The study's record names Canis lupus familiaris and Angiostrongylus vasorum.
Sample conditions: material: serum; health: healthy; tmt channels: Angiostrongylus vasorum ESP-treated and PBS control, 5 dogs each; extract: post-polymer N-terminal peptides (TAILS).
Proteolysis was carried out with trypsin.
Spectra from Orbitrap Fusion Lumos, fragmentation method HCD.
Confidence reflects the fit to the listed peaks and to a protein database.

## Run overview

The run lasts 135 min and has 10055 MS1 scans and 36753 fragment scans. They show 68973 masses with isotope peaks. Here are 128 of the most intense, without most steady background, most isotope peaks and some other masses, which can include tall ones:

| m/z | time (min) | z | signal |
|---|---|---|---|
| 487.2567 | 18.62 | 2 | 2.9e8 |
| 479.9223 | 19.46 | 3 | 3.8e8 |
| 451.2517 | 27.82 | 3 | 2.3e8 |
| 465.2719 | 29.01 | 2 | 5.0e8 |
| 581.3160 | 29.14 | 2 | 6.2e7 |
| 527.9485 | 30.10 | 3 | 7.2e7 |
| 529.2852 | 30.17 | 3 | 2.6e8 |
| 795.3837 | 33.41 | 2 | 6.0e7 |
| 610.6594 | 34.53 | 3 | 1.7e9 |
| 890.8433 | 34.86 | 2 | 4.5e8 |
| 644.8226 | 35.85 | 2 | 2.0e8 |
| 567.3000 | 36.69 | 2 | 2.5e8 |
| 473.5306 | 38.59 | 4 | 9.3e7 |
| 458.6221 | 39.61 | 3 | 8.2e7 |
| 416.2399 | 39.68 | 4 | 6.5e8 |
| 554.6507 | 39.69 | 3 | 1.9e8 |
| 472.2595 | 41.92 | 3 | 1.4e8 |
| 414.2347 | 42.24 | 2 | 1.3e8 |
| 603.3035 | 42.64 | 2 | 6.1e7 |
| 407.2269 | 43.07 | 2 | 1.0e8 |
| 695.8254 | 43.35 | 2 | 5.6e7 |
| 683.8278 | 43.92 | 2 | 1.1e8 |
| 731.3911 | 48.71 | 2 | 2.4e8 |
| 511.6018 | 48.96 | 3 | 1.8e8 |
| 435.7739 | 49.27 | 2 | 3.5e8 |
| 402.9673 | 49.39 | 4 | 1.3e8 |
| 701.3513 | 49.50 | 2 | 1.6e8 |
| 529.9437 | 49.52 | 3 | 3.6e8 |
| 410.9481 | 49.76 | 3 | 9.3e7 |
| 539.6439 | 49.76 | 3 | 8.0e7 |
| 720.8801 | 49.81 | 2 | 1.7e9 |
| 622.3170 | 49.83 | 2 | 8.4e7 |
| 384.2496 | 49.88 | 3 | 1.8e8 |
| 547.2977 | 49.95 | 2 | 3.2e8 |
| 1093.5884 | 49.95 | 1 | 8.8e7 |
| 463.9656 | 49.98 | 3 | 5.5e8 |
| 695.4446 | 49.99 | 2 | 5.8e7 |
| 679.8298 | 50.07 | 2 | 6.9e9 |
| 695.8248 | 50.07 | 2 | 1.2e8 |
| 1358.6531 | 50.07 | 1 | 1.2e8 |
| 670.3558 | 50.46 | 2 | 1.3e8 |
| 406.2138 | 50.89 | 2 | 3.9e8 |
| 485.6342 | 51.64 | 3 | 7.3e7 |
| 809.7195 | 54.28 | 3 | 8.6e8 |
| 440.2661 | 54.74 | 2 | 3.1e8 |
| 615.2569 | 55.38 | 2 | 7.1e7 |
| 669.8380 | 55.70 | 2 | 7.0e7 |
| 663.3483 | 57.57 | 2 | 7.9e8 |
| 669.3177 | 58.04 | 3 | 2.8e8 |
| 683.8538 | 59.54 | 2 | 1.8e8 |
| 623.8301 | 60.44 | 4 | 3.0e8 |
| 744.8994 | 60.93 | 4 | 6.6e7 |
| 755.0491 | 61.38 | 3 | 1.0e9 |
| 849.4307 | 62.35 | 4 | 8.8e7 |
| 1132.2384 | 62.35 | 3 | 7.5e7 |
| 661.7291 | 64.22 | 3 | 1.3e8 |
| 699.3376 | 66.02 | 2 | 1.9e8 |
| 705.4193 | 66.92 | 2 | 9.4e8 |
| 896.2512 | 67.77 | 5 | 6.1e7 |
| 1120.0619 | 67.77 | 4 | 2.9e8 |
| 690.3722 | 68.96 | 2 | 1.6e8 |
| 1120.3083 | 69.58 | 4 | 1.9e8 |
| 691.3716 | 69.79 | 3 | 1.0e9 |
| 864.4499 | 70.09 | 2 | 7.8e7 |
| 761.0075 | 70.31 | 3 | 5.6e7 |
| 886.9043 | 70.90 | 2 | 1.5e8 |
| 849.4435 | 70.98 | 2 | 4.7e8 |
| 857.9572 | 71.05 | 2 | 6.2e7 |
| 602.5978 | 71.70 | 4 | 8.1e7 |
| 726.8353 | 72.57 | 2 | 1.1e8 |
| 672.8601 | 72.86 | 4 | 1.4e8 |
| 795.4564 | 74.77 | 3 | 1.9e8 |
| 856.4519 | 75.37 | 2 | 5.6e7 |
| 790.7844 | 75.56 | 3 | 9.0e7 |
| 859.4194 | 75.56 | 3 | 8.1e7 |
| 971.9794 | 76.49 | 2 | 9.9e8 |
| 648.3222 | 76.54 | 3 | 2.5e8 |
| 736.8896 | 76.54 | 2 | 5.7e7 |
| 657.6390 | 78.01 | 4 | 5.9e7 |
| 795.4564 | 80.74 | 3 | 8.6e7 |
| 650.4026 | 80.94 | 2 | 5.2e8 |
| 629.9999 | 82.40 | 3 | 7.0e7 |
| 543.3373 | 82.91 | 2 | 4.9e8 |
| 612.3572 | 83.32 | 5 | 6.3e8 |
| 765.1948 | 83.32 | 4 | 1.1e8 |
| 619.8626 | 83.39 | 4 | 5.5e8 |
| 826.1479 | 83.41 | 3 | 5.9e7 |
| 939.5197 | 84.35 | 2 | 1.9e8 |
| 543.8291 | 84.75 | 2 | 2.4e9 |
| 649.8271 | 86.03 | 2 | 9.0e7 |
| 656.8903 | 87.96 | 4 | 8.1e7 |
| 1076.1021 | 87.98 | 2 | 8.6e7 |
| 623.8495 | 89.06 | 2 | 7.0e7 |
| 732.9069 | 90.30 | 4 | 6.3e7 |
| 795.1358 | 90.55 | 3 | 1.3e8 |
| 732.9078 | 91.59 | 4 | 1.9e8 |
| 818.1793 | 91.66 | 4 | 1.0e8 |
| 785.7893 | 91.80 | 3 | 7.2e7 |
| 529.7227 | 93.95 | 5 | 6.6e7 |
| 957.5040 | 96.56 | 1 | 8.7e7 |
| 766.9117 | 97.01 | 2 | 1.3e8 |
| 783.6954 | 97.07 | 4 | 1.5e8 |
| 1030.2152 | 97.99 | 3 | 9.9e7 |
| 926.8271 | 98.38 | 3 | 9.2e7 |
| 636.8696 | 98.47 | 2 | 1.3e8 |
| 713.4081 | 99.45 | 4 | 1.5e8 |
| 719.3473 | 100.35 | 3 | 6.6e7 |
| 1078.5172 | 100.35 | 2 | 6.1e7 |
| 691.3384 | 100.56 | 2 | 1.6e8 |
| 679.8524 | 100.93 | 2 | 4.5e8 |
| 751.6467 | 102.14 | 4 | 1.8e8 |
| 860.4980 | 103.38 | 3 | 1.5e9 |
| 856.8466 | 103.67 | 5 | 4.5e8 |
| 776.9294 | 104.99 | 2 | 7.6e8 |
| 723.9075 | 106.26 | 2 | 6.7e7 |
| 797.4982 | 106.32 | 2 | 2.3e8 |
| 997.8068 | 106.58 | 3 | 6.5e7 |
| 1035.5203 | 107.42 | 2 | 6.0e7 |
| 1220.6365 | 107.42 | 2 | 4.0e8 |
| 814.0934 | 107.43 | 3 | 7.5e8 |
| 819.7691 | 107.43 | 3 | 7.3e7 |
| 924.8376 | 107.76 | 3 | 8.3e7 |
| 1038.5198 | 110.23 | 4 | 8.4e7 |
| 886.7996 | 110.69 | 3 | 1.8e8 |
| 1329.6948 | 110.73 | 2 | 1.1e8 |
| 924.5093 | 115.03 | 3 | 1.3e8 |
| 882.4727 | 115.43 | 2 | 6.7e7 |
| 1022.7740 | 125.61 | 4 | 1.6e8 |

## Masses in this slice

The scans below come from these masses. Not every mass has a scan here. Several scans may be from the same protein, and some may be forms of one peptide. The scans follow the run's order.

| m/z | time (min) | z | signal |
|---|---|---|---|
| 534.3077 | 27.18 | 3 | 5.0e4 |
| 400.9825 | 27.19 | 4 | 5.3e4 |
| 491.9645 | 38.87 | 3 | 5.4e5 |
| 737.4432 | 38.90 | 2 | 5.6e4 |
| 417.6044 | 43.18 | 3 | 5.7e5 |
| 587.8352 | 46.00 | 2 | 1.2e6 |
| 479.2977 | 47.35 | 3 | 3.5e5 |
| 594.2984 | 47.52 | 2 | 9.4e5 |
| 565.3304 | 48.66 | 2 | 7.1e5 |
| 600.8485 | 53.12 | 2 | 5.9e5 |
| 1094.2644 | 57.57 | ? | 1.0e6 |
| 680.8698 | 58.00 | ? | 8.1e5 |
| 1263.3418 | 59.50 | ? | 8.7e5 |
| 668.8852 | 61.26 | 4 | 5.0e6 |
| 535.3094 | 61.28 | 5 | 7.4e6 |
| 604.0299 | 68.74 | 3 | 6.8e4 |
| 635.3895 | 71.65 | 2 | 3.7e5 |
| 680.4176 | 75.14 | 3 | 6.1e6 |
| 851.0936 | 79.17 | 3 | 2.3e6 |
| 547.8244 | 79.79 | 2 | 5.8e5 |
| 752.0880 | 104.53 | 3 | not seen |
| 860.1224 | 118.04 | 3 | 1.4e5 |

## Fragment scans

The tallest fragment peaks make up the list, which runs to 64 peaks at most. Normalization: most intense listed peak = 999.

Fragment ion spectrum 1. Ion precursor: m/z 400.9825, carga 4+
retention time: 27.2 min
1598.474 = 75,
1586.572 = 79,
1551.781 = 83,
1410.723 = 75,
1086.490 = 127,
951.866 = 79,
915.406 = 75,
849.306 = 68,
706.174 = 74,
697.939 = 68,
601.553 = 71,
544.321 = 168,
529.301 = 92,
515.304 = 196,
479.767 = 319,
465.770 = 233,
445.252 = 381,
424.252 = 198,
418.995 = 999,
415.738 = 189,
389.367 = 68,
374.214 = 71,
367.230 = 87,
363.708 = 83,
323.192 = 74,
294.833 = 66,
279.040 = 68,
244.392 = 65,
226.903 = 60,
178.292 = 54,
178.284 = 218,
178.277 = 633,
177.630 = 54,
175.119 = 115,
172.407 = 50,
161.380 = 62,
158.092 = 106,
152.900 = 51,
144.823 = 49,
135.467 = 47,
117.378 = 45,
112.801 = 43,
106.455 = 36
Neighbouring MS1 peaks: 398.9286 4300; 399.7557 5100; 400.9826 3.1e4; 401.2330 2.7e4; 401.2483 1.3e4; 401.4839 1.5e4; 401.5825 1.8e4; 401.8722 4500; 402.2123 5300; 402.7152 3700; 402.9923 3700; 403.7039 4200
Assignments: {"y_1-NH3": 158.092, "y_1": 175.119, "y_4": 374.214, "b_5^2+": 415.738, "y_5": 445.252, "b_6^2+": 479.767, "b_7^2+": 529.301, "y_6": 544.321}
Best candidate: SRDK[TMT6plex]NQVVAAAGR
Reliability: secure

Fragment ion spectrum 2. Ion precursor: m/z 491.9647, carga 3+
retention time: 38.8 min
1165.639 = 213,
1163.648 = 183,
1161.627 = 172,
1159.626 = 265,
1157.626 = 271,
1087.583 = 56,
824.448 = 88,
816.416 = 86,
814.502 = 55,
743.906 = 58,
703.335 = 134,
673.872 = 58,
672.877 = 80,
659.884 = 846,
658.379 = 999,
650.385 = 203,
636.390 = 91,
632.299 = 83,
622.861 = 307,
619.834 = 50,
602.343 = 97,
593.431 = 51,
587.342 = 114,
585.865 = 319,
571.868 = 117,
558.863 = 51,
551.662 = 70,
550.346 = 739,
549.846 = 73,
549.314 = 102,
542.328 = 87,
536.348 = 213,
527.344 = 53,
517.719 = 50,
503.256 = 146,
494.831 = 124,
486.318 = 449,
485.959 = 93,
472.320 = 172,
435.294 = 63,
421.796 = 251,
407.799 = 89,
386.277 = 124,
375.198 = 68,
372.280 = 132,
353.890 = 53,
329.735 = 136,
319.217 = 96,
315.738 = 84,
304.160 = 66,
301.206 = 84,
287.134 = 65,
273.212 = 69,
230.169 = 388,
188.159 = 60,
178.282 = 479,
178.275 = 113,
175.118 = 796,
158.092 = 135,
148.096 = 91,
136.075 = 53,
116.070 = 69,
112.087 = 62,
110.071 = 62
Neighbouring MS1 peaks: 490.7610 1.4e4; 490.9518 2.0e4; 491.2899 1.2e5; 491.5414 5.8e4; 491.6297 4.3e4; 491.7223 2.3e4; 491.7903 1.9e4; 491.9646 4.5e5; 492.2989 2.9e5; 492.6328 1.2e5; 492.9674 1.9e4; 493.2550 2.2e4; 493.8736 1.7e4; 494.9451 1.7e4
Assignments: {"imm. R-NH3": 112.087, "y_1-NH3": 158.092, "y_1": 175.118, "cleaved tag": 230.169, "a_1": 273.212, "y_2-NH3": 287.134, "b_1": 301.206, "y_2": 304.160, "b_2^2+": 329.735, "y_3": 375.198, "b_3^2+": 386.277, "b_4^2+": 421.796, "precursor-H2O^3+": 485.959, "b_5^2+": 486.318, "y_4": 503.256, "b_6^2+": 550.346, "b_7^2+": 585.865, "y_8^2+": 587.342, "y_5": 632.299, "b_8^2+": 650.385, "y_6": 703.335, "y_7": 816.416}
Best candidate: [TMT6plex]-AK[TMT6plex]LAEQAER
Reliability: secure

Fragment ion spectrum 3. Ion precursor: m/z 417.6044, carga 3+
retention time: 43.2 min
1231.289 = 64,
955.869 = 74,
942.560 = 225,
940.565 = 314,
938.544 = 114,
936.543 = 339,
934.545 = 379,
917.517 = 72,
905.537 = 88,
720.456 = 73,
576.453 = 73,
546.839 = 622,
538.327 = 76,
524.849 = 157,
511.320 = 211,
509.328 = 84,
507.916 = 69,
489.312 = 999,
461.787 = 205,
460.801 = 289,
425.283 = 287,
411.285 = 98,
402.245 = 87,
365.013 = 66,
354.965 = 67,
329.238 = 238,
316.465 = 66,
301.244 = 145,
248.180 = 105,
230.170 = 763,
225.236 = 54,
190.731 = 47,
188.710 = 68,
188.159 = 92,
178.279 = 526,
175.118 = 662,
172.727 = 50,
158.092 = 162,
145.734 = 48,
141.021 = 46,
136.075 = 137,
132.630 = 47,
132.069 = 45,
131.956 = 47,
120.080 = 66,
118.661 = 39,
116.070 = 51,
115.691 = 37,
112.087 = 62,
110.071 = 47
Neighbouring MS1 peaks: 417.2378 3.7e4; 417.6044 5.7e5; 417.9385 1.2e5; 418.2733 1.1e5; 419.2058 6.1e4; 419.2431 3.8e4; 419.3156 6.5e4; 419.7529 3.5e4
Assignments: {"imm. R-NH3": 112.087, "imm. Y": 136.075, "y_1-NH3": 158.092, "y_1": 175.118, "cleaved tag": 230.170, "a_1": 301.244, "b_1": 329.238, "y_4": 402.245, "b_3^2+": 425.283, "b_4^2+": 460.801, "y_6^2+": 461.787, "b_5^2+": 489.312, "y_6-NH3": 905.537}
Best candidate: [TMT6plex]-VYK[TMT6plex]AGVR
Reliability: probable

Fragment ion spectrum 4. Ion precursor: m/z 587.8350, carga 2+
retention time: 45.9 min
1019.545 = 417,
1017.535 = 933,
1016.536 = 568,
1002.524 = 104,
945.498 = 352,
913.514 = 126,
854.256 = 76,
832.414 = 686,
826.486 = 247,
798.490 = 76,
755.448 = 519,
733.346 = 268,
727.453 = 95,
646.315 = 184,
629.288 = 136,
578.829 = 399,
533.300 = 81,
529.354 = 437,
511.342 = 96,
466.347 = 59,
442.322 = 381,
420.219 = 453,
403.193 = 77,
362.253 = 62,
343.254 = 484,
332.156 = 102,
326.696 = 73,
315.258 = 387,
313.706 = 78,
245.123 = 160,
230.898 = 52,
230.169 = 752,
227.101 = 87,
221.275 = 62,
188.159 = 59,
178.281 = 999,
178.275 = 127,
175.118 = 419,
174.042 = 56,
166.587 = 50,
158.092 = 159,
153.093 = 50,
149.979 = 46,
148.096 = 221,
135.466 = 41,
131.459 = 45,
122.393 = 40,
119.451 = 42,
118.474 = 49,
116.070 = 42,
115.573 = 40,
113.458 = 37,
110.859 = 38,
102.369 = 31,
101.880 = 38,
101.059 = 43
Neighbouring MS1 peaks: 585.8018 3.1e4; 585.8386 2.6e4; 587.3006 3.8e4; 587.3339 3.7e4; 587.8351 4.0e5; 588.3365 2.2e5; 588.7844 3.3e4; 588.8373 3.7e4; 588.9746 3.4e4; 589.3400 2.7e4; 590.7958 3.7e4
Assignments: {"y_1-NH3": 158.092, "y_1": 175.118, "int PE": 227.101, "cleaved tag": 230.169, "y_2-NH3": 245.123, "a_1": 315.258, "y_3-NH3": 332.156, "b_1": 343.254, "y_4-NH3": 403.193, "y_4": 420.219, "b_2": 442.322, "b_3-H2O": 511.342, "b_3": 529.354, "precursor-H2O^2+": 578.829, "y_6-NH3": 629.288, "y_6": 646.315, "a_5": 727.453, "y_7": 733.346, "b_5": 755.448, "a_6": 798.490, "b_6": 826.486, "y_8": 832.414, "b_7": 913.514}
Best candidate: [TMT6plex]-LVSPEASSR
Reliability: secure

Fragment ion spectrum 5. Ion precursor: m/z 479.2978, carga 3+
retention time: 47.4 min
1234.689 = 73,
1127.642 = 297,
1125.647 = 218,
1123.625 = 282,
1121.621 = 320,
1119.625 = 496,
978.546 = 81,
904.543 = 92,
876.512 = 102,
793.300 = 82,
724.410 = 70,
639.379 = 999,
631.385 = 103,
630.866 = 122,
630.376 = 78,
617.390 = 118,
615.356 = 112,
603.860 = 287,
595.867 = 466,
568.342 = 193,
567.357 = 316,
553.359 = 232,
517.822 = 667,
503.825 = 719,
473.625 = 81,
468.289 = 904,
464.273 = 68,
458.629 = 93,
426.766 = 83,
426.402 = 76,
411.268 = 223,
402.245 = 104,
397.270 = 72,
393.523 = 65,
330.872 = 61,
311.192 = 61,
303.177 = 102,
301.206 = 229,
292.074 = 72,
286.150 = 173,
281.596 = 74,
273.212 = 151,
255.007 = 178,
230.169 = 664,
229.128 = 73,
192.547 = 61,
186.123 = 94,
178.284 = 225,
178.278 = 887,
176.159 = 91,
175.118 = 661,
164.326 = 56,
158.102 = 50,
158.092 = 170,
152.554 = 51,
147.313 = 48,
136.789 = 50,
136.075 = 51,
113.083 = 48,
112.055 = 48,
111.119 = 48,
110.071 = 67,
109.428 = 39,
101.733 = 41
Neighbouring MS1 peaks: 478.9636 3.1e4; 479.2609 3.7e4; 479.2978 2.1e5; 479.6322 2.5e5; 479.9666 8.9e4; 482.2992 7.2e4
Assignments: {"imm. Y": 136.075, "y_1-NH3": 158.092, "y_1": 175.118, "y_2-NH3": 229.128, "cleaved tag": 230.169, "a_1": 273.212, "y_3-NH3": 286.150, "b_1": 301.206, "y_3": 303.177, "y_4": 402.245, "b_3^2+": 411.268, "b_2": 464.273, "b_4^2+": 468.289, "precursor-NH3^3+": 473.625, "b_5^2+": 517.822, "b_6^2+": 567.357, "y_8^2+": 568.342, "b_7^2+": 595.867, "y_6": 615.356, "b_8^2+": 631.385}
Best candidate: [TMT6plex]-AYK[TMT6plex]NVVGAR
Reliability: secure

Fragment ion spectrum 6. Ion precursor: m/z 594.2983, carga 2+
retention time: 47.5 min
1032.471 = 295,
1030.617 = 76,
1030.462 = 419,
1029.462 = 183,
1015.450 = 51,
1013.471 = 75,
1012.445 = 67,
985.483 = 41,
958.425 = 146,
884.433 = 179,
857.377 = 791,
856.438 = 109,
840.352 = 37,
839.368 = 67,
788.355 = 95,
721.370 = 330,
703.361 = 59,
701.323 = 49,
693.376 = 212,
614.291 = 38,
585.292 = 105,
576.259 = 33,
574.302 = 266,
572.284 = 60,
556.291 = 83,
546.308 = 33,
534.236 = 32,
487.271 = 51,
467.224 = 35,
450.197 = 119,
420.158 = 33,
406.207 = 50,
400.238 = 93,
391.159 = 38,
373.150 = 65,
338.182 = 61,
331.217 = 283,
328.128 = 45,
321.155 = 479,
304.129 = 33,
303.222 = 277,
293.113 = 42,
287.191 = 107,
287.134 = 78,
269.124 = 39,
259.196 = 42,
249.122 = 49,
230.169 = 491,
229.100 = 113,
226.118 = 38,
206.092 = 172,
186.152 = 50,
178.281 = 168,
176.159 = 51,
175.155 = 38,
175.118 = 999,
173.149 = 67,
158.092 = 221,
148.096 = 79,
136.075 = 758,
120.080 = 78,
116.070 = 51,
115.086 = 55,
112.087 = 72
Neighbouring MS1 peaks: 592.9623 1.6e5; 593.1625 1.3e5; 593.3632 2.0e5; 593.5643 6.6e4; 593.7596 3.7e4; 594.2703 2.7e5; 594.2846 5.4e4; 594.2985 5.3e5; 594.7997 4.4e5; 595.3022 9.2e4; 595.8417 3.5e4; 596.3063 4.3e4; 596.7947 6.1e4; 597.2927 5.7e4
Assignments: {"imm. R-NH3": 112.087, "imm. F": 120.080, "imm. Y": 136.075, "y_1-NH3": 158.092, "y_1": 175.118, "cleaved tag": 230.169, "y_2-NH3": 287.134, "int YE": 293.113, "a_1": 303.222, "b_1": 331.217, "int S[Dehydrated]SSF": 391.159, "b_2": 400.238, "y_3-NH3": 450.197, "y_3": 467.224, "b_3": 487.271, "a_4": 546.308, "b_4-H2O": 556.291, "b_4": 574.302, "precursor-H2O^2+": 585.292, "y_4": 614.291, "a_5": 693.376, "y_5": 701.323, "b_5-H2O": 703.361, "b_5": 721.370, "y_6": 788.355, "y_7-H2O": 839.368, "y_7-NH3": 840.352, "a_6": 856.438, "y_7": 857.377, "b_6": 884.433, "a_7": 985.483, "b_7": 1013.471}
Best candidate: [TMT6plex]-TS[Dehydrated]SSFYER
Reliability: probable

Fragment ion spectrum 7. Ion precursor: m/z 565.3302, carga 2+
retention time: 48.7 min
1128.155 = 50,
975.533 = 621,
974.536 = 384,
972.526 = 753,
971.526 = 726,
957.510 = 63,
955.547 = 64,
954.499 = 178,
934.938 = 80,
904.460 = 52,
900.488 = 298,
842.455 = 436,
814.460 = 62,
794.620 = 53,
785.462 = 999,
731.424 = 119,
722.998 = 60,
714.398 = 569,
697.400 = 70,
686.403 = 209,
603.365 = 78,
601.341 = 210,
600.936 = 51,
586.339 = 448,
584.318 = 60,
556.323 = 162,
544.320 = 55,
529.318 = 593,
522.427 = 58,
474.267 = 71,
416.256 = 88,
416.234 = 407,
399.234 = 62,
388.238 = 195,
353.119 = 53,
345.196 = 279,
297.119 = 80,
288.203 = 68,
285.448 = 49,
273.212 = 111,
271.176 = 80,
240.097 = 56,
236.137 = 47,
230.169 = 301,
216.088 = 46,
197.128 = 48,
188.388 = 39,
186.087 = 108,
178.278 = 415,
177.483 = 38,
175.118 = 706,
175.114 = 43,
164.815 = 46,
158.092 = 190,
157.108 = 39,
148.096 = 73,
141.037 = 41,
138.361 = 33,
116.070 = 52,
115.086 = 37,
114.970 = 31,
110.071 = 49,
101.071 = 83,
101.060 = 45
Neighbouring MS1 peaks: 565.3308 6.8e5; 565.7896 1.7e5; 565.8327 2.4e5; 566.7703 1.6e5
Assignments: {"imm. Q": 101.071, "y_1-H2O": 157.108, "y_1-NH3": 158.092, "y_1": 175.118, "int GQ": 186.087, "cleaved tag": 230.169, "y_2-NH3": 271.176, "y_2": 288.203, "b_1": 345.196, "a_2": 388.238, "y_3-NH3": 399.234, "b_2": 416.234, "y_3": 416.256, "b_3": 529.318, "y_4": 544.320, "precursor-H2O^2+": 556.323, "y_5-NH3": 584.318, "b_4": 586.339, "y_5": 601.341, "a_5": 686.403, "y_6-NH3": 697.400, "b_5": 714.398, "y_7": 785.462, "a_6": 814.460, "b_6": 842.455, "b_7": 955.547}
Best candidate: [TMT6plex]-DALGQQLR
Reliability: secure

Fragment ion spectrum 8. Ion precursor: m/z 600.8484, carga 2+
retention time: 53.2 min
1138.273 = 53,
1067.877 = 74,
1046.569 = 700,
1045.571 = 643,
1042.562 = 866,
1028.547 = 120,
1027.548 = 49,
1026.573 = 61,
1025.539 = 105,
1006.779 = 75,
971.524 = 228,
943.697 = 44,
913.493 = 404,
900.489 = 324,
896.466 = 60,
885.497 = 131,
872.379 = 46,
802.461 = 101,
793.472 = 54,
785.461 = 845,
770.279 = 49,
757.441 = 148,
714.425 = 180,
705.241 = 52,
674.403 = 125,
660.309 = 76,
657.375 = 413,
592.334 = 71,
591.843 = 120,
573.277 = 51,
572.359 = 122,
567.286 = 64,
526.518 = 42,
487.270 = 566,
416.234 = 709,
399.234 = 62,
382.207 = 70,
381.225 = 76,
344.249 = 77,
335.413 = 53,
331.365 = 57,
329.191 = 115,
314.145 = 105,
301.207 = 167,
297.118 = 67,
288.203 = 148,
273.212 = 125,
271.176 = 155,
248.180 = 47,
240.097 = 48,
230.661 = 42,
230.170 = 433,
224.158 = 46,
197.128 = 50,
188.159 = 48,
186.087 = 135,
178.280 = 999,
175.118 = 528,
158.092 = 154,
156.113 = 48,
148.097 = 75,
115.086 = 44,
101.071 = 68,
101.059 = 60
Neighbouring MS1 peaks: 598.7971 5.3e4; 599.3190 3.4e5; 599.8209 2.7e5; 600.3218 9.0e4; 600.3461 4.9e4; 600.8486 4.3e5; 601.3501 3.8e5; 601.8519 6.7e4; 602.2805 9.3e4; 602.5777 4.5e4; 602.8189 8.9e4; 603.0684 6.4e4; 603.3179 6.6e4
Against scan 7, the neutral mass is about 71.04 Da heavier. Shared peaks include scan 7's y_1, y_2 and y_7. Moved by the same mass: scan 7's b_1 to 416.234 (b_2 here), b_2 to 487.270 (b_3 here), b_4 to 657.375 (b_5 here), b_6 to 913.493 (b_7 here), b_7 to 1026.573 (b_8 here).
Assignments: {"imm. Q": 101.071, "y_1-NH3": 158.092, "y_1": 175.118, "int GQ": 186.087, "cleaved tag": 230.170, "y_2-NH3": 271.176, "a_1": 273.212, "y_2": 288.203, "b_1": 301.207, "int GQQ": 314.145, "y_3-NH3": 399.234, "b_2": 416.234, "b_3": 487.270, "precursor-H2O^2+": 591.843, "precursor-NH3^2+": 592.334, "b_5": 657.375, "y_6": 714.425, "y_7": 785.461, "a_7": 885.497, "b_7-NH3": 896.466, "y_8": 900.489, "b_7": 913.493, "b_8": 1026.573}
Best candidate: [TMT6plex]-ADALGQQLR
Reliability: secure

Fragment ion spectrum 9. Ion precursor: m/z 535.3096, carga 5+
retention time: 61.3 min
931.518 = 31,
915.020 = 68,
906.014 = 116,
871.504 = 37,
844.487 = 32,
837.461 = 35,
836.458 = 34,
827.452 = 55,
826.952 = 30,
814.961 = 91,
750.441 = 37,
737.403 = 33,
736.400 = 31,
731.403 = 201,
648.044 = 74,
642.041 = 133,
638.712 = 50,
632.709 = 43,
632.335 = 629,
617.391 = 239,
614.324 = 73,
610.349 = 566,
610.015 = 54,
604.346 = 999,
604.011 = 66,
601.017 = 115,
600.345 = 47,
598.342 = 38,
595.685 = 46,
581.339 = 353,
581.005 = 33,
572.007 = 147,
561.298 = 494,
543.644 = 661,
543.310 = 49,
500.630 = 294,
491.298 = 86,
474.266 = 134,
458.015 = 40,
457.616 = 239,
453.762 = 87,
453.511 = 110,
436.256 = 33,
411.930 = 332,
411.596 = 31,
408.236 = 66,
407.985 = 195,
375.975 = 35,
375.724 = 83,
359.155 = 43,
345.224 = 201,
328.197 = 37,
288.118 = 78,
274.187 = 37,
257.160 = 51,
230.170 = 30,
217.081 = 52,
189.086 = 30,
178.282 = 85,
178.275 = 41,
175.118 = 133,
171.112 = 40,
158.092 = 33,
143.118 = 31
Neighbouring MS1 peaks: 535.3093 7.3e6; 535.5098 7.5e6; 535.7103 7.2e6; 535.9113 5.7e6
Assignments: {"int VA-CO": 143.118, "y_1-NH3": 158.092, "int VA": 171.112, "y_1": 175.118, "int SE-CO": 189.086, "int SE": 217.081, "cleaved tag": 230.170, "y_2-NH3": 257.160, "y_2": 274.187, "int ASE": 288.118, "y_3-NH3": 328.197, "y_3": 345.224, "int ASEA": 359.155, "b_5^3+": 411.930, "b_6^3+": 457.616, "y_4": 474.266, "b_7^3+": 500.630, "b_8^3+": 543.644, "y_5": 561.298, "b_9^3+": 581.339, "b_10^3+": 610.349, "y_6-H2O": 614.324, "b_5^2+": 617.391, "y_6": 632.335, "b_11^3+": 648.044, "y_7": 731.403, "b_7^2+": 750.441, "b_8^2+": 814.961, "y_8": 844.487, "b_9^2+": 871.504, "b_10-H2O^2+": 906.014, "b_10^2+": 915.020, "y_9": 931.518}
Best candidate: [TMT6plex]-SK[TMT6plex]SK[TMT6plex]DHEELSLVASEAVR
Reliability: secure

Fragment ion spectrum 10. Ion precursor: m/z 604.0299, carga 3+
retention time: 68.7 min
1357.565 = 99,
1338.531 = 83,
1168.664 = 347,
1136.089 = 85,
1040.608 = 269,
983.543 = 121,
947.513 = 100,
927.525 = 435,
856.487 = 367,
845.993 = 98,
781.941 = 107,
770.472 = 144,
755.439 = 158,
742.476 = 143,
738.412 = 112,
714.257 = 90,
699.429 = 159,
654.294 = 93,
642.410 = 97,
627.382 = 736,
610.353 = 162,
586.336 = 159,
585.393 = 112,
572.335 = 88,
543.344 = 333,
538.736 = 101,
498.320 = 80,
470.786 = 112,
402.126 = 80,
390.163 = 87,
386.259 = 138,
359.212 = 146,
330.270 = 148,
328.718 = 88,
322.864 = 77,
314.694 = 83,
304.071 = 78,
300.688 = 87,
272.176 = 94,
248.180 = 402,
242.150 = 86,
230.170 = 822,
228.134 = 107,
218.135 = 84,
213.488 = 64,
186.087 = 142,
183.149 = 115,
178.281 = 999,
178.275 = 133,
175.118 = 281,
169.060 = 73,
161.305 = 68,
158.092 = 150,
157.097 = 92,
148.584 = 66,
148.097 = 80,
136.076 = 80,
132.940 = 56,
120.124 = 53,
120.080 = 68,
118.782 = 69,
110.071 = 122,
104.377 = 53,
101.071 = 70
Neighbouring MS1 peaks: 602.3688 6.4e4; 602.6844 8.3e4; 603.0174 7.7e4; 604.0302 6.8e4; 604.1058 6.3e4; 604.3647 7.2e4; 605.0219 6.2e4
Assignments: {"imm. Q": 101.071, "a_2": 158.092, "b_2-NH3": 169.060, "y_1": 175.118, "b_2": 186.087, "int VGA": 228.134, "cleaved tag": 230.170, "int GAL": 242.150, "b_3^2+": 272.176, "b_3": 543.344, "int AK[TMT6plex]VG": 585.393, "y_5-NH3": 610.353, "y_5": 627.382, "b_4": 642.410, "b_5": 699.429, "y_6-NH3": 738.412, "a_6": 742.476, "y_6": 755.439, "b_6": 770.472, "y_7": 856.487, "y_8": 927.525, "y_9": 1040.608, "y_11": 1168.664}
Best candidate: NAK[TMT6plex]VGALATQPLLER
Reliability: secure

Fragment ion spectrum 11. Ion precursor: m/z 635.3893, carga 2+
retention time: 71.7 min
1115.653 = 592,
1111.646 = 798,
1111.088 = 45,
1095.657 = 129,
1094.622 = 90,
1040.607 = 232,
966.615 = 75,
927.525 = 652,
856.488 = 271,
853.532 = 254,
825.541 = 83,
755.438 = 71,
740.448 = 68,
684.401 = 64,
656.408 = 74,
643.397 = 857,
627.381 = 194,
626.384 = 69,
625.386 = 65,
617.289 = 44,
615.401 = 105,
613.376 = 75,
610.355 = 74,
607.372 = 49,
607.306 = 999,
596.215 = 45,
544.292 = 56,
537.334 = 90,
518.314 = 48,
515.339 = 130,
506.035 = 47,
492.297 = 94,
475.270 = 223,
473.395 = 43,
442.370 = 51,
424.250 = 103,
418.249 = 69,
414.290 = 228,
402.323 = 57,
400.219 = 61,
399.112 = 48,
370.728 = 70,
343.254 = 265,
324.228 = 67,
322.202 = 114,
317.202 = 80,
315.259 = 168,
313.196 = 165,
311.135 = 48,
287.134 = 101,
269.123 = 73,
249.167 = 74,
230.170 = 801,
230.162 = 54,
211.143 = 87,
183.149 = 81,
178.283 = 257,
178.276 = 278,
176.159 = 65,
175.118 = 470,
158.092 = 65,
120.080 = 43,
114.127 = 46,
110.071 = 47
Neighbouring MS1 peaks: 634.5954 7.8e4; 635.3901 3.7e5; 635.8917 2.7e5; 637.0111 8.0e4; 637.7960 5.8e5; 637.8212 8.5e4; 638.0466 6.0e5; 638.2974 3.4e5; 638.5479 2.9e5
Against scan 10, this peptide measures about 540.30 Da lighter. Shared peaks include that scan's y_1, y_5, y_6, y_7 and y_8.
Assignments: {"y_1-NH3": 158.092, "y_1": 175.118, "cleaved tag": 230.170, "y_2-NH3": 287.134, "a_1": 315.259, "int PLL": 324.228, "b_1": 343.254, "y_3-NH3": 400.219, "b_2": 414.290, "b_3": 515.339, "y_5-NH3": 610.355, "a_4": 615.401, "b_4-H2O": 625.386, "precursor-H2O^2+": 626.384, "y_5": 627.381, "b_4": 643.397, "b_5": 740.448, "y_6": 755.438, "a_6": 825.541, "b_6": 853.532, "y_7": 856.488, "y_8": 927.525, "b_7": 966.615, "b_8": 1095.657}
Best candidate: [TMT6plex]-LATQPLLER
Reliability: secure

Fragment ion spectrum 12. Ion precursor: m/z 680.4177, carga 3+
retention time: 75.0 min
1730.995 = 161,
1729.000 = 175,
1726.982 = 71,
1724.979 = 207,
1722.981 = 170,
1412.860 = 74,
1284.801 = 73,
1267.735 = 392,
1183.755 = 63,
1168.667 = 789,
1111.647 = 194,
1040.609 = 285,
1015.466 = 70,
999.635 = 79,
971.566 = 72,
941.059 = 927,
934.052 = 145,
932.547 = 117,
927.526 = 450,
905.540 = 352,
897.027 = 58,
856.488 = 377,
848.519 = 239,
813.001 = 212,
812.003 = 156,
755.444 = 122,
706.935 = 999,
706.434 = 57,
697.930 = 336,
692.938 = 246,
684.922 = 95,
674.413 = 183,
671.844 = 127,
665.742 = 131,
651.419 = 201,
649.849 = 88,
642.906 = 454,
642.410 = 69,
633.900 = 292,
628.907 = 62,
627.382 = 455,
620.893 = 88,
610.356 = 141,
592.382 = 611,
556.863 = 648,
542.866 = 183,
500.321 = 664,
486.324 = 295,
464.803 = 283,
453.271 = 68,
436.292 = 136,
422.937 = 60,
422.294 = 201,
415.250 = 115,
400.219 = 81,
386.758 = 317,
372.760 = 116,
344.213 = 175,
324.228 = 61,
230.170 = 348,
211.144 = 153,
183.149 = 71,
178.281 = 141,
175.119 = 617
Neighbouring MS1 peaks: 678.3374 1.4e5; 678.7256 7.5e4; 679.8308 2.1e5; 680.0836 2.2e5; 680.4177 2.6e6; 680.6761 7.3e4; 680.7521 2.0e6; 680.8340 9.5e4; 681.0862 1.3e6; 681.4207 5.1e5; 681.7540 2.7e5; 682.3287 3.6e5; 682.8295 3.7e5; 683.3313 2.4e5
Compared with scan 10, the neutral mass is about 229.16 Da heavier. Recurring here: scan 10's y_1, y_5, y_6, y_7, y_8, y_9 and y_11. Moved by the same mass, divided by the ion's charge: that scan's b_2 to 415.250, b_3^2+ to 386.758, b_6 to 999.635.
Assignments: {"y_1": 175.119, "int PL-CO": 183.149, "int PL": 211.144, "cleaved tag": 230.170, "int PLL": 324.228, "b_1": 344.213, "b_3^2+": 386.758, "y_3-NH3": 400.219, "b_2": 415.250, "b_4^2+": 436.292, "int PLLE": 453.271, "b_5^2+": 464.803, "b_6^2+": 500.321, "b_7^2+": 556.863, "b_8^2+": 592.382, "y_5-NH3": 610.356, "y_5": 627.382, "b_9-H2O^2+": 633.900, "b_9^2+": 642.906, "precursor-H2O^3+": 674.413, "b_10-H2O^2+": 697.930, "b_10^2+": 706.935, "y_6": 755.444, "b_12^2+": 812.003, "y_13^2+": 813.001, "y_14^2+": 848.519, "y_7": 856.488, "y_8": 927.526, "b_6": 999.635, "y_9": 1040.609, "y_10": 1111.647, "y_11": 1168.667, "b_8": 1183.755, "y_12": 1267.735, "b_9": 1284.801, "b_10": 1412.860}
Best candidate: [TMT6plex]-NAK[TMT6plex]VGALATQPLLER
Reliability: secure

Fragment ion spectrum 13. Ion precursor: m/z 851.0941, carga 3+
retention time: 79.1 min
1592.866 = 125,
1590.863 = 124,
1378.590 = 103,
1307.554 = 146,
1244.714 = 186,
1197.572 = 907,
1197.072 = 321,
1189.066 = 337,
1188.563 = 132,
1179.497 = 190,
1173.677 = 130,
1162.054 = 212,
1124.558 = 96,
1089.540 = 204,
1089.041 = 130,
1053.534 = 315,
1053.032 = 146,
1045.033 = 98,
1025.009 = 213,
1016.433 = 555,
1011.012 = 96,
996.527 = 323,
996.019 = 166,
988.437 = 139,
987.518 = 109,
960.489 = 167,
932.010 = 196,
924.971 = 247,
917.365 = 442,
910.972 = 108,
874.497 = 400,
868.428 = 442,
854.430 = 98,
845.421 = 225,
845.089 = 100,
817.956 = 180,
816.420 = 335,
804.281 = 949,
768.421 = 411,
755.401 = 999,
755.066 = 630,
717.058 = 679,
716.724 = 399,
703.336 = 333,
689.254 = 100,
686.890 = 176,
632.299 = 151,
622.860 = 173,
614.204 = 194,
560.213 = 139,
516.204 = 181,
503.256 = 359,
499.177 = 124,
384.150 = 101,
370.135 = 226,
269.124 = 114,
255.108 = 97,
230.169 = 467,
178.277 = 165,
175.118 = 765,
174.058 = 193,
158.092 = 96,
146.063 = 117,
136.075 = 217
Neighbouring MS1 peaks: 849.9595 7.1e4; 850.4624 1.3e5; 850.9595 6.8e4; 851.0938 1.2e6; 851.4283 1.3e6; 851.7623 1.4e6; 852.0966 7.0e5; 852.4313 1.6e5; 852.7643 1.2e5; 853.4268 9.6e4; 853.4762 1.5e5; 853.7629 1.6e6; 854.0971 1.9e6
Relative to scan 2, this peptide measures about 1077.39 Da heavier. The peaks in common include that scan's y_1, y_4, y_5, y_6 and y_7. Shifted by that mass, divided by the ion's charge: scan 2's b_1 to 1378.590 (b_11 here), b_2^2+ to 868.428 (b_12^2+ here), b_3^2+ to 924.971 (b_13^2+ here), b_4^2+ to 960.489 (b_14^2+ here), b_5^2+ to 1025.009 (b_15^2+ here).
Assignments: {"imm. Y": 136.075, "a_1": 146.063, "y_1-NH3": 158.092, "b_1": 174.058, "y_1": 175.118, "cleaved tag": 230.169, "y_4": 503.256, "int DDRE": 516.204, "b_4": 560.213, "y_9^2+": 622.860, "y_5": 632.299, "y_10^2+": 686.890, "b_5": 689.254, "y_6": 703.336, "y_16^3+": 716.724, "y_16^3+ iso1": 717.058, "y_17^3+": 755.066, "y_17^3+ iso1": 755.401, "y_11^2+": 768.421, "b_6": 804.281, "y_7": 816.420, "y_12^2+": 817.956, "precursor-H2O^3+": 845.089, "precursor-NH3^3+": 845.421, "b_12^2+": 868.428, "y_13^2+": 874.497, "b_7": 917.365, "b_13^2+": 924.971, "y_14^2+": 932.010, "b_14^2+": 960.489, "y_15-H2O^2+": 987.518, "a_8": 988.437, "y_15^2+": 996.527, "b_8": 1016.433, "b_15^2+": 1025.009, "b_16^2+": 1089.041, "b_16^2+ iso1": 1089.540, "b_17^2+": 1124.558, "y_8": 1173.677, "b_9": 1179.497, "y_9": 1244.714, "b_10": 1307.554, "b_11": 1378.590}
Best candidate: [Acetyl]-MDDREDLVYQAK[TMT6plex]LAEQAER
Reliability: secure

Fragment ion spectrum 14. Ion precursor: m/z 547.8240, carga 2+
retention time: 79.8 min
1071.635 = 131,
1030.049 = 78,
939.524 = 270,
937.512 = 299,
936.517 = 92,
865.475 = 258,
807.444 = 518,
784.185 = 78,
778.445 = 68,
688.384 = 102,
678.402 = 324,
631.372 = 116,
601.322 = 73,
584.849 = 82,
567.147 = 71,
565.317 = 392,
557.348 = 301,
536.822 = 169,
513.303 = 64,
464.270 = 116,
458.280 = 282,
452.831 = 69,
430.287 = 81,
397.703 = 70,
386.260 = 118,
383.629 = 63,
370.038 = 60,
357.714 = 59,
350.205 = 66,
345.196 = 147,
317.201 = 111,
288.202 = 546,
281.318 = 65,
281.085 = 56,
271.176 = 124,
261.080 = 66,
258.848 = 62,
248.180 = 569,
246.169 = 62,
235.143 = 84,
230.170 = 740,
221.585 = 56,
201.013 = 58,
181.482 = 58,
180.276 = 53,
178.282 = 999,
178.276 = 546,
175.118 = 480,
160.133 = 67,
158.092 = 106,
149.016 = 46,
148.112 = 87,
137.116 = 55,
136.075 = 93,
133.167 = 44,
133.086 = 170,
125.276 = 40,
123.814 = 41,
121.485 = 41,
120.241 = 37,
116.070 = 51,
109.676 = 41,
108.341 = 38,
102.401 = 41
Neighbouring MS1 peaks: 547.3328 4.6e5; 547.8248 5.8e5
Assignments: {"y_1-NH3": 158.092, "y_1": 175.118, "cleaved tag": 230.170, "y_2-NH3": 271.176, "y_2": 288.202, "b_1": 317.201, "b_2": 464.270, "y_4-NH3": 513.303, "b_3": 565.317, "y_5": 631.372, "b_4": 678.402, "y_6": 778.445, "b_5": 807.444}
Best candidate: [TMT6plex]-SFTIELR
Reliability: secure

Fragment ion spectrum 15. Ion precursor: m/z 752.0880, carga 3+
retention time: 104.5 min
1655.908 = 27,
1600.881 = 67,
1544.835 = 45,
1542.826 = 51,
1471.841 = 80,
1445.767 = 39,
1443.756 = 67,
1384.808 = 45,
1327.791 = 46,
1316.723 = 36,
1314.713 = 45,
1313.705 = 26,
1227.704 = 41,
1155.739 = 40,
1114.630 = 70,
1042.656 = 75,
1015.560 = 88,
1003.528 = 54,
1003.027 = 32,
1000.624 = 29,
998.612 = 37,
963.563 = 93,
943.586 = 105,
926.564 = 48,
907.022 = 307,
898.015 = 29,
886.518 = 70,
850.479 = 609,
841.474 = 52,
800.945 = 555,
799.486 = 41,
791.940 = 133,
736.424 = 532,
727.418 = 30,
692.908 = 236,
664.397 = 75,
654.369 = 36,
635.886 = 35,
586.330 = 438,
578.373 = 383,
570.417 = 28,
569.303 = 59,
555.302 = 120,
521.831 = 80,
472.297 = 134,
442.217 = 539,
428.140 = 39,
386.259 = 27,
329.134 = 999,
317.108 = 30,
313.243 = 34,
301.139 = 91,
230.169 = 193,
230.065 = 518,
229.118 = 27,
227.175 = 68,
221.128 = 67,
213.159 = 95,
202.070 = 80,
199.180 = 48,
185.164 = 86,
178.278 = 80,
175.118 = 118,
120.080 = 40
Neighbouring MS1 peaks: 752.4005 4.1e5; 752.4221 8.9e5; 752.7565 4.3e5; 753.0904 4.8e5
Assignments: none
Best candidate: no confident match

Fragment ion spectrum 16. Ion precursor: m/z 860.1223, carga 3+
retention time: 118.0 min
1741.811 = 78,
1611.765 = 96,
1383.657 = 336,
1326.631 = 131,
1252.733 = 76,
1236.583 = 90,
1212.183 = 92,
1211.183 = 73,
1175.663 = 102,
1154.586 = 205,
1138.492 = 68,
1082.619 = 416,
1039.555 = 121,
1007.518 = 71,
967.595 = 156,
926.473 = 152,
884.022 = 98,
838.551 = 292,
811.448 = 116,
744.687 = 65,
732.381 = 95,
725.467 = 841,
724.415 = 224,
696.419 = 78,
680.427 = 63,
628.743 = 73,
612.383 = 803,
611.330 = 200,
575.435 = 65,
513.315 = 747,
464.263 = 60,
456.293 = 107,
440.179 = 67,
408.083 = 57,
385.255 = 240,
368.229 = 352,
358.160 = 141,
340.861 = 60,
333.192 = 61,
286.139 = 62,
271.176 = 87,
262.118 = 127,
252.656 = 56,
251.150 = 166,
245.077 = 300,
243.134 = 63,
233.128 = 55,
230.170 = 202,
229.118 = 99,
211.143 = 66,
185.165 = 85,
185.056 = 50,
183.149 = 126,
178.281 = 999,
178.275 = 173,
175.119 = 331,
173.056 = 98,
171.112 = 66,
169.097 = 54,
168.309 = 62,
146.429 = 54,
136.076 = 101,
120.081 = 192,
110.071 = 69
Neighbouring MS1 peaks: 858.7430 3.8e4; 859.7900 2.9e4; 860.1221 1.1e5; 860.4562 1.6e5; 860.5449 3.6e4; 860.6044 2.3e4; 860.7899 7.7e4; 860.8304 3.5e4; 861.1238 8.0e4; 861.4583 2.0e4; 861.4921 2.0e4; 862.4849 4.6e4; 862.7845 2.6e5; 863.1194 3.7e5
Assignments: {"imm. H": 110.071, "imm. F": 120.081, "int AP": 169.097, "int GL": 171.112, "int DG": 173.056, "y_1": 175.119, "int PL-CO": 183.149, "int PL": 211.143, "int DL": 229.118, "int EI": 243.134, "int DE": 245.077, "int LH": 251.150, "b_3": 262.118, "y_2-NH3": 271.176, "int LDG": 286.139, "int LDE": 358.160, "y_3-NH3": 368.229, "y_3": 385.255, "y_4": 456.293, "y_5": 513.315, "b_6": 611.330, "y_6": 612.383, "a_7": 696.419, "b_7": 724.415, "y_7": 725.467, "b_8": 811.448, "y_8": 838.551, "b_9": 926.473, "y_9": 967.595, "b_10": 1039.555, "y_10": 1082.619, "b_11": 1154.586, "y_12": 1252.733, "b_13": 1326.631, "b_14": 1383.657, "b_16": 1611.765}
Best candidate: FGGVLHLSDLDGDGLDEIIVGAPLR
Reliability: secure

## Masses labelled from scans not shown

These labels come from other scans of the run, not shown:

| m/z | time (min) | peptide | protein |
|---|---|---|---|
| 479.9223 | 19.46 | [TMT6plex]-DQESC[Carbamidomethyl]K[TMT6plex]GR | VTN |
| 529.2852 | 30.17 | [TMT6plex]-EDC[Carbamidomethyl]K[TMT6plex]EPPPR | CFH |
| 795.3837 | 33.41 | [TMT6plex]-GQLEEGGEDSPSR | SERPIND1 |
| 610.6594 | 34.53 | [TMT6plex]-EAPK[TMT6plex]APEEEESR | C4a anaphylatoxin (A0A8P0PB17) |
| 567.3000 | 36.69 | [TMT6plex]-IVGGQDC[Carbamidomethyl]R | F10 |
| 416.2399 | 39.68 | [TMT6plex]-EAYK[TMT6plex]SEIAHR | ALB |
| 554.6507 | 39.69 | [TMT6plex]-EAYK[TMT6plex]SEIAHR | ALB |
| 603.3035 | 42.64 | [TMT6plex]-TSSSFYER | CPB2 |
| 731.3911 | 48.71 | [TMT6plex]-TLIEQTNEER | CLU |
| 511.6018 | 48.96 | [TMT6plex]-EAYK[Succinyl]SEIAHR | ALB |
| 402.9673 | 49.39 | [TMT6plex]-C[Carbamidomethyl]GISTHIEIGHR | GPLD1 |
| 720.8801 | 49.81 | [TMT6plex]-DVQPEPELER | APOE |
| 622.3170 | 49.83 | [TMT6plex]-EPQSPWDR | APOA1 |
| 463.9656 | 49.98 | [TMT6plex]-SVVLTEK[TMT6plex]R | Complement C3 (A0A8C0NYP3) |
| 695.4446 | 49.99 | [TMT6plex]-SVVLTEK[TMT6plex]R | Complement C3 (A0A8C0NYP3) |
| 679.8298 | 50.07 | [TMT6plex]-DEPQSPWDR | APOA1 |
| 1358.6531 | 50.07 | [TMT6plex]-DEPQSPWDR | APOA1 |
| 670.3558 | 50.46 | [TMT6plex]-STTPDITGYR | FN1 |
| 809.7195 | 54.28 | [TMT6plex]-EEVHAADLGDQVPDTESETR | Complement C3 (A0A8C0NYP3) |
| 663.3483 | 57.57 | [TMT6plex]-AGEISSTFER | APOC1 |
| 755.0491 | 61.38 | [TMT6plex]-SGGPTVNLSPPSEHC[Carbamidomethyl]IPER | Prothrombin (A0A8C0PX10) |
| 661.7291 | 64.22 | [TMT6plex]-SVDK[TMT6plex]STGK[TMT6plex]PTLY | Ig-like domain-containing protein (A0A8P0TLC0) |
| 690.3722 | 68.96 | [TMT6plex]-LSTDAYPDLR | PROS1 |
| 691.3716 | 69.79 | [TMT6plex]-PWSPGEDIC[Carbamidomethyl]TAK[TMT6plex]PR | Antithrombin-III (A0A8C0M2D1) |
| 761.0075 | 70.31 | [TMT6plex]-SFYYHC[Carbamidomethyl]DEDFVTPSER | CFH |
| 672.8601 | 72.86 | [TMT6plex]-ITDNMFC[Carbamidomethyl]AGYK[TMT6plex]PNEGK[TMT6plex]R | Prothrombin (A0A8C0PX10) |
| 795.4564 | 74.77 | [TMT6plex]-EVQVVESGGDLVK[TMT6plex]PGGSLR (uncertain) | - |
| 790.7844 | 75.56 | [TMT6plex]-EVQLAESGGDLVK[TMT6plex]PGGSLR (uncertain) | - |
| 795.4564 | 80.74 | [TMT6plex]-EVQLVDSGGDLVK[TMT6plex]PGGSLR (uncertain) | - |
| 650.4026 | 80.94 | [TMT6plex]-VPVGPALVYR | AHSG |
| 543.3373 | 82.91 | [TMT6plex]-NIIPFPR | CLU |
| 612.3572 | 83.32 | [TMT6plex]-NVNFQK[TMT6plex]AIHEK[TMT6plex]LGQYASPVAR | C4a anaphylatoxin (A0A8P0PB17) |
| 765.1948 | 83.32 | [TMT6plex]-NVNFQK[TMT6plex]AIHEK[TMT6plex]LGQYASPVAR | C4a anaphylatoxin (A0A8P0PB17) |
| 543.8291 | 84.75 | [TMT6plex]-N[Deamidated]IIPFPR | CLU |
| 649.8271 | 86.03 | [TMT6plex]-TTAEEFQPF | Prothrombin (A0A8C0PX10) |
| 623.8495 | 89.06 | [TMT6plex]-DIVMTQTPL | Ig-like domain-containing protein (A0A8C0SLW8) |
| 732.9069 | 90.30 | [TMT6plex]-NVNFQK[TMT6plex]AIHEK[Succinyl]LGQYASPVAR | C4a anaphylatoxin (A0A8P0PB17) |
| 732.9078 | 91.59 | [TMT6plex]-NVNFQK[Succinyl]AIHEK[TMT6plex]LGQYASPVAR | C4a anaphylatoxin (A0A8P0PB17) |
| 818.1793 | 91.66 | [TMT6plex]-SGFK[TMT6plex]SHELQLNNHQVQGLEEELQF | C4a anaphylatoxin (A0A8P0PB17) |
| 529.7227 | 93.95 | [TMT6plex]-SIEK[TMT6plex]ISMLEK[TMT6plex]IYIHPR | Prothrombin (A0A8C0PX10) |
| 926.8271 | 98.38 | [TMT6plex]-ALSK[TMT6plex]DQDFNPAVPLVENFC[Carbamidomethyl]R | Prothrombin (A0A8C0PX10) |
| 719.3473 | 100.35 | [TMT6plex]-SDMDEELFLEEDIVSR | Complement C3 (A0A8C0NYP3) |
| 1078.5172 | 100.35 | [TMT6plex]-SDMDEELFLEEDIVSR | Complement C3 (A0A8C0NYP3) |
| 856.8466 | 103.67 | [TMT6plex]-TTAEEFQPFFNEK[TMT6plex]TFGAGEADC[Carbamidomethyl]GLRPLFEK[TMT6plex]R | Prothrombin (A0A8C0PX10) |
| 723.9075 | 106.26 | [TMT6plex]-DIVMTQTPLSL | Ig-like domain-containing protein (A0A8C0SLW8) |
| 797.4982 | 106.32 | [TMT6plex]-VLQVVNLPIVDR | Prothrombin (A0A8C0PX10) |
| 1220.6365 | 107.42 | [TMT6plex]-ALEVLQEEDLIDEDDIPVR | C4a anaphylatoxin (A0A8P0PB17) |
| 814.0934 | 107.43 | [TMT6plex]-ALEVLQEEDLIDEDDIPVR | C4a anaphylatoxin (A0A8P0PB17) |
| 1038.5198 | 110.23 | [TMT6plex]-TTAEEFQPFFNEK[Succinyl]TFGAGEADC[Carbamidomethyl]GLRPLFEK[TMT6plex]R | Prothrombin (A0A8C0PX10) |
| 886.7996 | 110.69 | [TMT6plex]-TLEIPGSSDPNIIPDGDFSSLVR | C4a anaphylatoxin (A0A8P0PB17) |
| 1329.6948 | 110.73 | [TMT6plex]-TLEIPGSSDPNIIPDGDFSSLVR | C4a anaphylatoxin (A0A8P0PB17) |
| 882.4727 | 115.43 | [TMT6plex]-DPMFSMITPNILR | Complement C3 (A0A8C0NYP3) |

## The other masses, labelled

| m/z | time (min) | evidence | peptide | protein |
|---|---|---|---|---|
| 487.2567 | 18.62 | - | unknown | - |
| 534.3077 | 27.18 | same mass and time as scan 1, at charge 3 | SRDK[TMT6plex]NQVVAAAGR | GPLD1 |
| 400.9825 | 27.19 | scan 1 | SRDK[TMT6plex]NQVVAAAGR | GPLD1 |
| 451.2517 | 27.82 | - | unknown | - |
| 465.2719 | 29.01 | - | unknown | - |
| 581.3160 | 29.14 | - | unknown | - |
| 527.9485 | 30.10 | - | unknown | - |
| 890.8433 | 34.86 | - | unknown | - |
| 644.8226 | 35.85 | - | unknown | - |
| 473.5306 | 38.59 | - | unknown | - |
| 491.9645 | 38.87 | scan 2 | [TMT6plex]-AK[TMT6plex]LAEQAER | Tyrosine 3-monooxygenase/tryptophan 5-monooxygenase activation protein beta (A0A8C0TQ57) |
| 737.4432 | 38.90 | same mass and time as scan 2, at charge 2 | [TMT6plex]-AK[TMT6plex]LAEQAER | Tyrosine 3-monooxygenase/tryptophan 5-monooxygenase activation protein beta (A0A8C0TQ57) |
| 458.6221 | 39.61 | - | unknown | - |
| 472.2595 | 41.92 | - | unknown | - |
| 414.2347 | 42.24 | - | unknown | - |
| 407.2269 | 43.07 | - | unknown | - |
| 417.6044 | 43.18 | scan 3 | [TMT6plex]-VYK[TMT6plex]AGVR | APOE |
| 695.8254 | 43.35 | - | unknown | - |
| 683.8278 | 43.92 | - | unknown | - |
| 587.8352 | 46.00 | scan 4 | [TMT6plex]-LVSPEASSR | GPLD1 |
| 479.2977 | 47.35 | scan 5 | [TMT6plex]-AYK[TMT6plex]NVVGAR | Tyrosine 3-monooxygenase/tryptophan 5-monooxygenase activation protein beta (A0A8C0TQ57) |
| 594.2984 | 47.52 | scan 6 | [TMT6plex]-TS[Dehydrated]SSFYER | CPB2 |
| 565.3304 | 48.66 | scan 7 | [TMT6plex]-DALGQQLR | APOE |
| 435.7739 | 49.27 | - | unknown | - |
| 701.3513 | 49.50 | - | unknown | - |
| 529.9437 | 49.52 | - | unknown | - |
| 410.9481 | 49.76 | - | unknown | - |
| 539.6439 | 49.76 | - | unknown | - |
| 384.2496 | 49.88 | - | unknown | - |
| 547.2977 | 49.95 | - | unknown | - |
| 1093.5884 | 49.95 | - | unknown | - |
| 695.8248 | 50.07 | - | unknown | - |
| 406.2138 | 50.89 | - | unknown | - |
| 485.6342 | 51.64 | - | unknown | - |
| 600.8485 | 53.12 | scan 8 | [TMT6plex]-ADALGQQLR | APOE |
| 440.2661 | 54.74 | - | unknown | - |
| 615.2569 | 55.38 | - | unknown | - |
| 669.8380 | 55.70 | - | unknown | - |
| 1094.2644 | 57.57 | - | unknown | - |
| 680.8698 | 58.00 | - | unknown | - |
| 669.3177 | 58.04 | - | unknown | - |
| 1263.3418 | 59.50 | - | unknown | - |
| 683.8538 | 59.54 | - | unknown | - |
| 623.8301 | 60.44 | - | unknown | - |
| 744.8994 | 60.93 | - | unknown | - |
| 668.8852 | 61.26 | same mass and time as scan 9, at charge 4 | [TMT6plex]-SK[TMT6plex]SK[TMT6plex]DHEELSLVASEAVR | CPB2 |
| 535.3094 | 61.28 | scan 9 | [TMT6plex]-SK[TMT6plex]SK[TMT6plex]DHEELSLVASEAVR | CPB2 |
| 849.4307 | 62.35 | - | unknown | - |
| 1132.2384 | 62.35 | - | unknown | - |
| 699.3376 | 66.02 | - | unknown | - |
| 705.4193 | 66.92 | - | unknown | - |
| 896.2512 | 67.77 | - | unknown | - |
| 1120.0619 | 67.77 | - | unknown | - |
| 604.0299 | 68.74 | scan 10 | NAK[TMT6plex]VGALATQPLLER | APOE |
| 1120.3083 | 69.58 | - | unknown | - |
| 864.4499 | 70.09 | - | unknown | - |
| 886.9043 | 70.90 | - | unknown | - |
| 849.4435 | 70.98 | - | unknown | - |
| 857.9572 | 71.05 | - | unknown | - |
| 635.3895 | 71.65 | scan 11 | [TMT6plex]-LATQPLLER | APOE |
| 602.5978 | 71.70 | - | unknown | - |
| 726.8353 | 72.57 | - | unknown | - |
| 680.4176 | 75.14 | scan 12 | [TMT6plex]-NAK[TMT6plex]VGALATQPLLER | APOE |
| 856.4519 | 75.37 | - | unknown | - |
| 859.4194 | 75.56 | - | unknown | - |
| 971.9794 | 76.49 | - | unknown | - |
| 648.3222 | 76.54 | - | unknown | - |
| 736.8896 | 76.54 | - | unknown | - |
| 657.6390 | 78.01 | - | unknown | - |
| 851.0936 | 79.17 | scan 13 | [Acetyl]-MDDREDLVYQAK[TMT6plex]LAEQAER | a variant or close relative of Tyrosine 3-monooxygenase/tryptophan 5-monooxygenase activation protein beta (A0A8C0TQ57) |
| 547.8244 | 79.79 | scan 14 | [TMT6plex]-SFTIELR | CPB2 |
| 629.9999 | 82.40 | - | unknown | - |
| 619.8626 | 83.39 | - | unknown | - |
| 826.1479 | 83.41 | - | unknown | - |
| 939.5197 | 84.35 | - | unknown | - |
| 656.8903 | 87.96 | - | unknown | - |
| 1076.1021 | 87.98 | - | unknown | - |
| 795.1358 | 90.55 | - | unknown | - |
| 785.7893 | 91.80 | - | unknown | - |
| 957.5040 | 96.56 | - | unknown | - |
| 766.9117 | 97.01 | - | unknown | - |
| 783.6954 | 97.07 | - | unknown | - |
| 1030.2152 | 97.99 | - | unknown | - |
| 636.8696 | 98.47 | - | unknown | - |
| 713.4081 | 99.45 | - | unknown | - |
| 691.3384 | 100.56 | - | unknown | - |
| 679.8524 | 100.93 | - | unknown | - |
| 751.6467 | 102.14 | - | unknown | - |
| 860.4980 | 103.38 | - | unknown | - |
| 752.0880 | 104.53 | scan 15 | unknown | - |
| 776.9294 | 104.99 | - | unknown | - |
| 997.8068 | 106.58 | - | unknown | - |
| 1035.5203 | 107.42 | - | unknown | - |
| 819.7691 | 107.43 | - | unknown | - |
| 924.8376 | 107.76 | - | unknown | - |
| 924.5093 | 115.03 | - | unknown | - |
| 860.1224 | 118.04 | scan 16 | FGGVLHLSDLDGDGLDEIIVGAPLR | GPLD1 |
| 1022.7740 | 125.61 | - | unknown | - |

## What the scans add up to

- Scans 1, 4 and 16: 3 peptides of Phosphatidylinositol-glycan-specific phospholipase D (GPLD1, A0A8P0PCS1, Canis lupus). These scans cover residues 720-744, 793-801 and 811-823 of its 842 residues.
- Scans 2, 5 and 13: 3 peptides of Tyrosine 3-monooxygenase/tryptophan 5-monooxygenase activation protein beta (A0A8C0TQ57, Canis lupus) or of its close relatives.
- Scans 3, 7, 8, 10, 11 and 12: 5 peptides of Apolipoprotein E (APOE, P18649, Canis lupus). These scans cover residues 185-191 and 216-239 of its 323 residues.
- Scans 6, 9 and 14: 3 peptides of Carboxypeptidase B2 (CPB2, A0A8C0SRM1, Canis lupus). These scans cover residues 115-122, 325-342 and 381-387 of its 423 residues.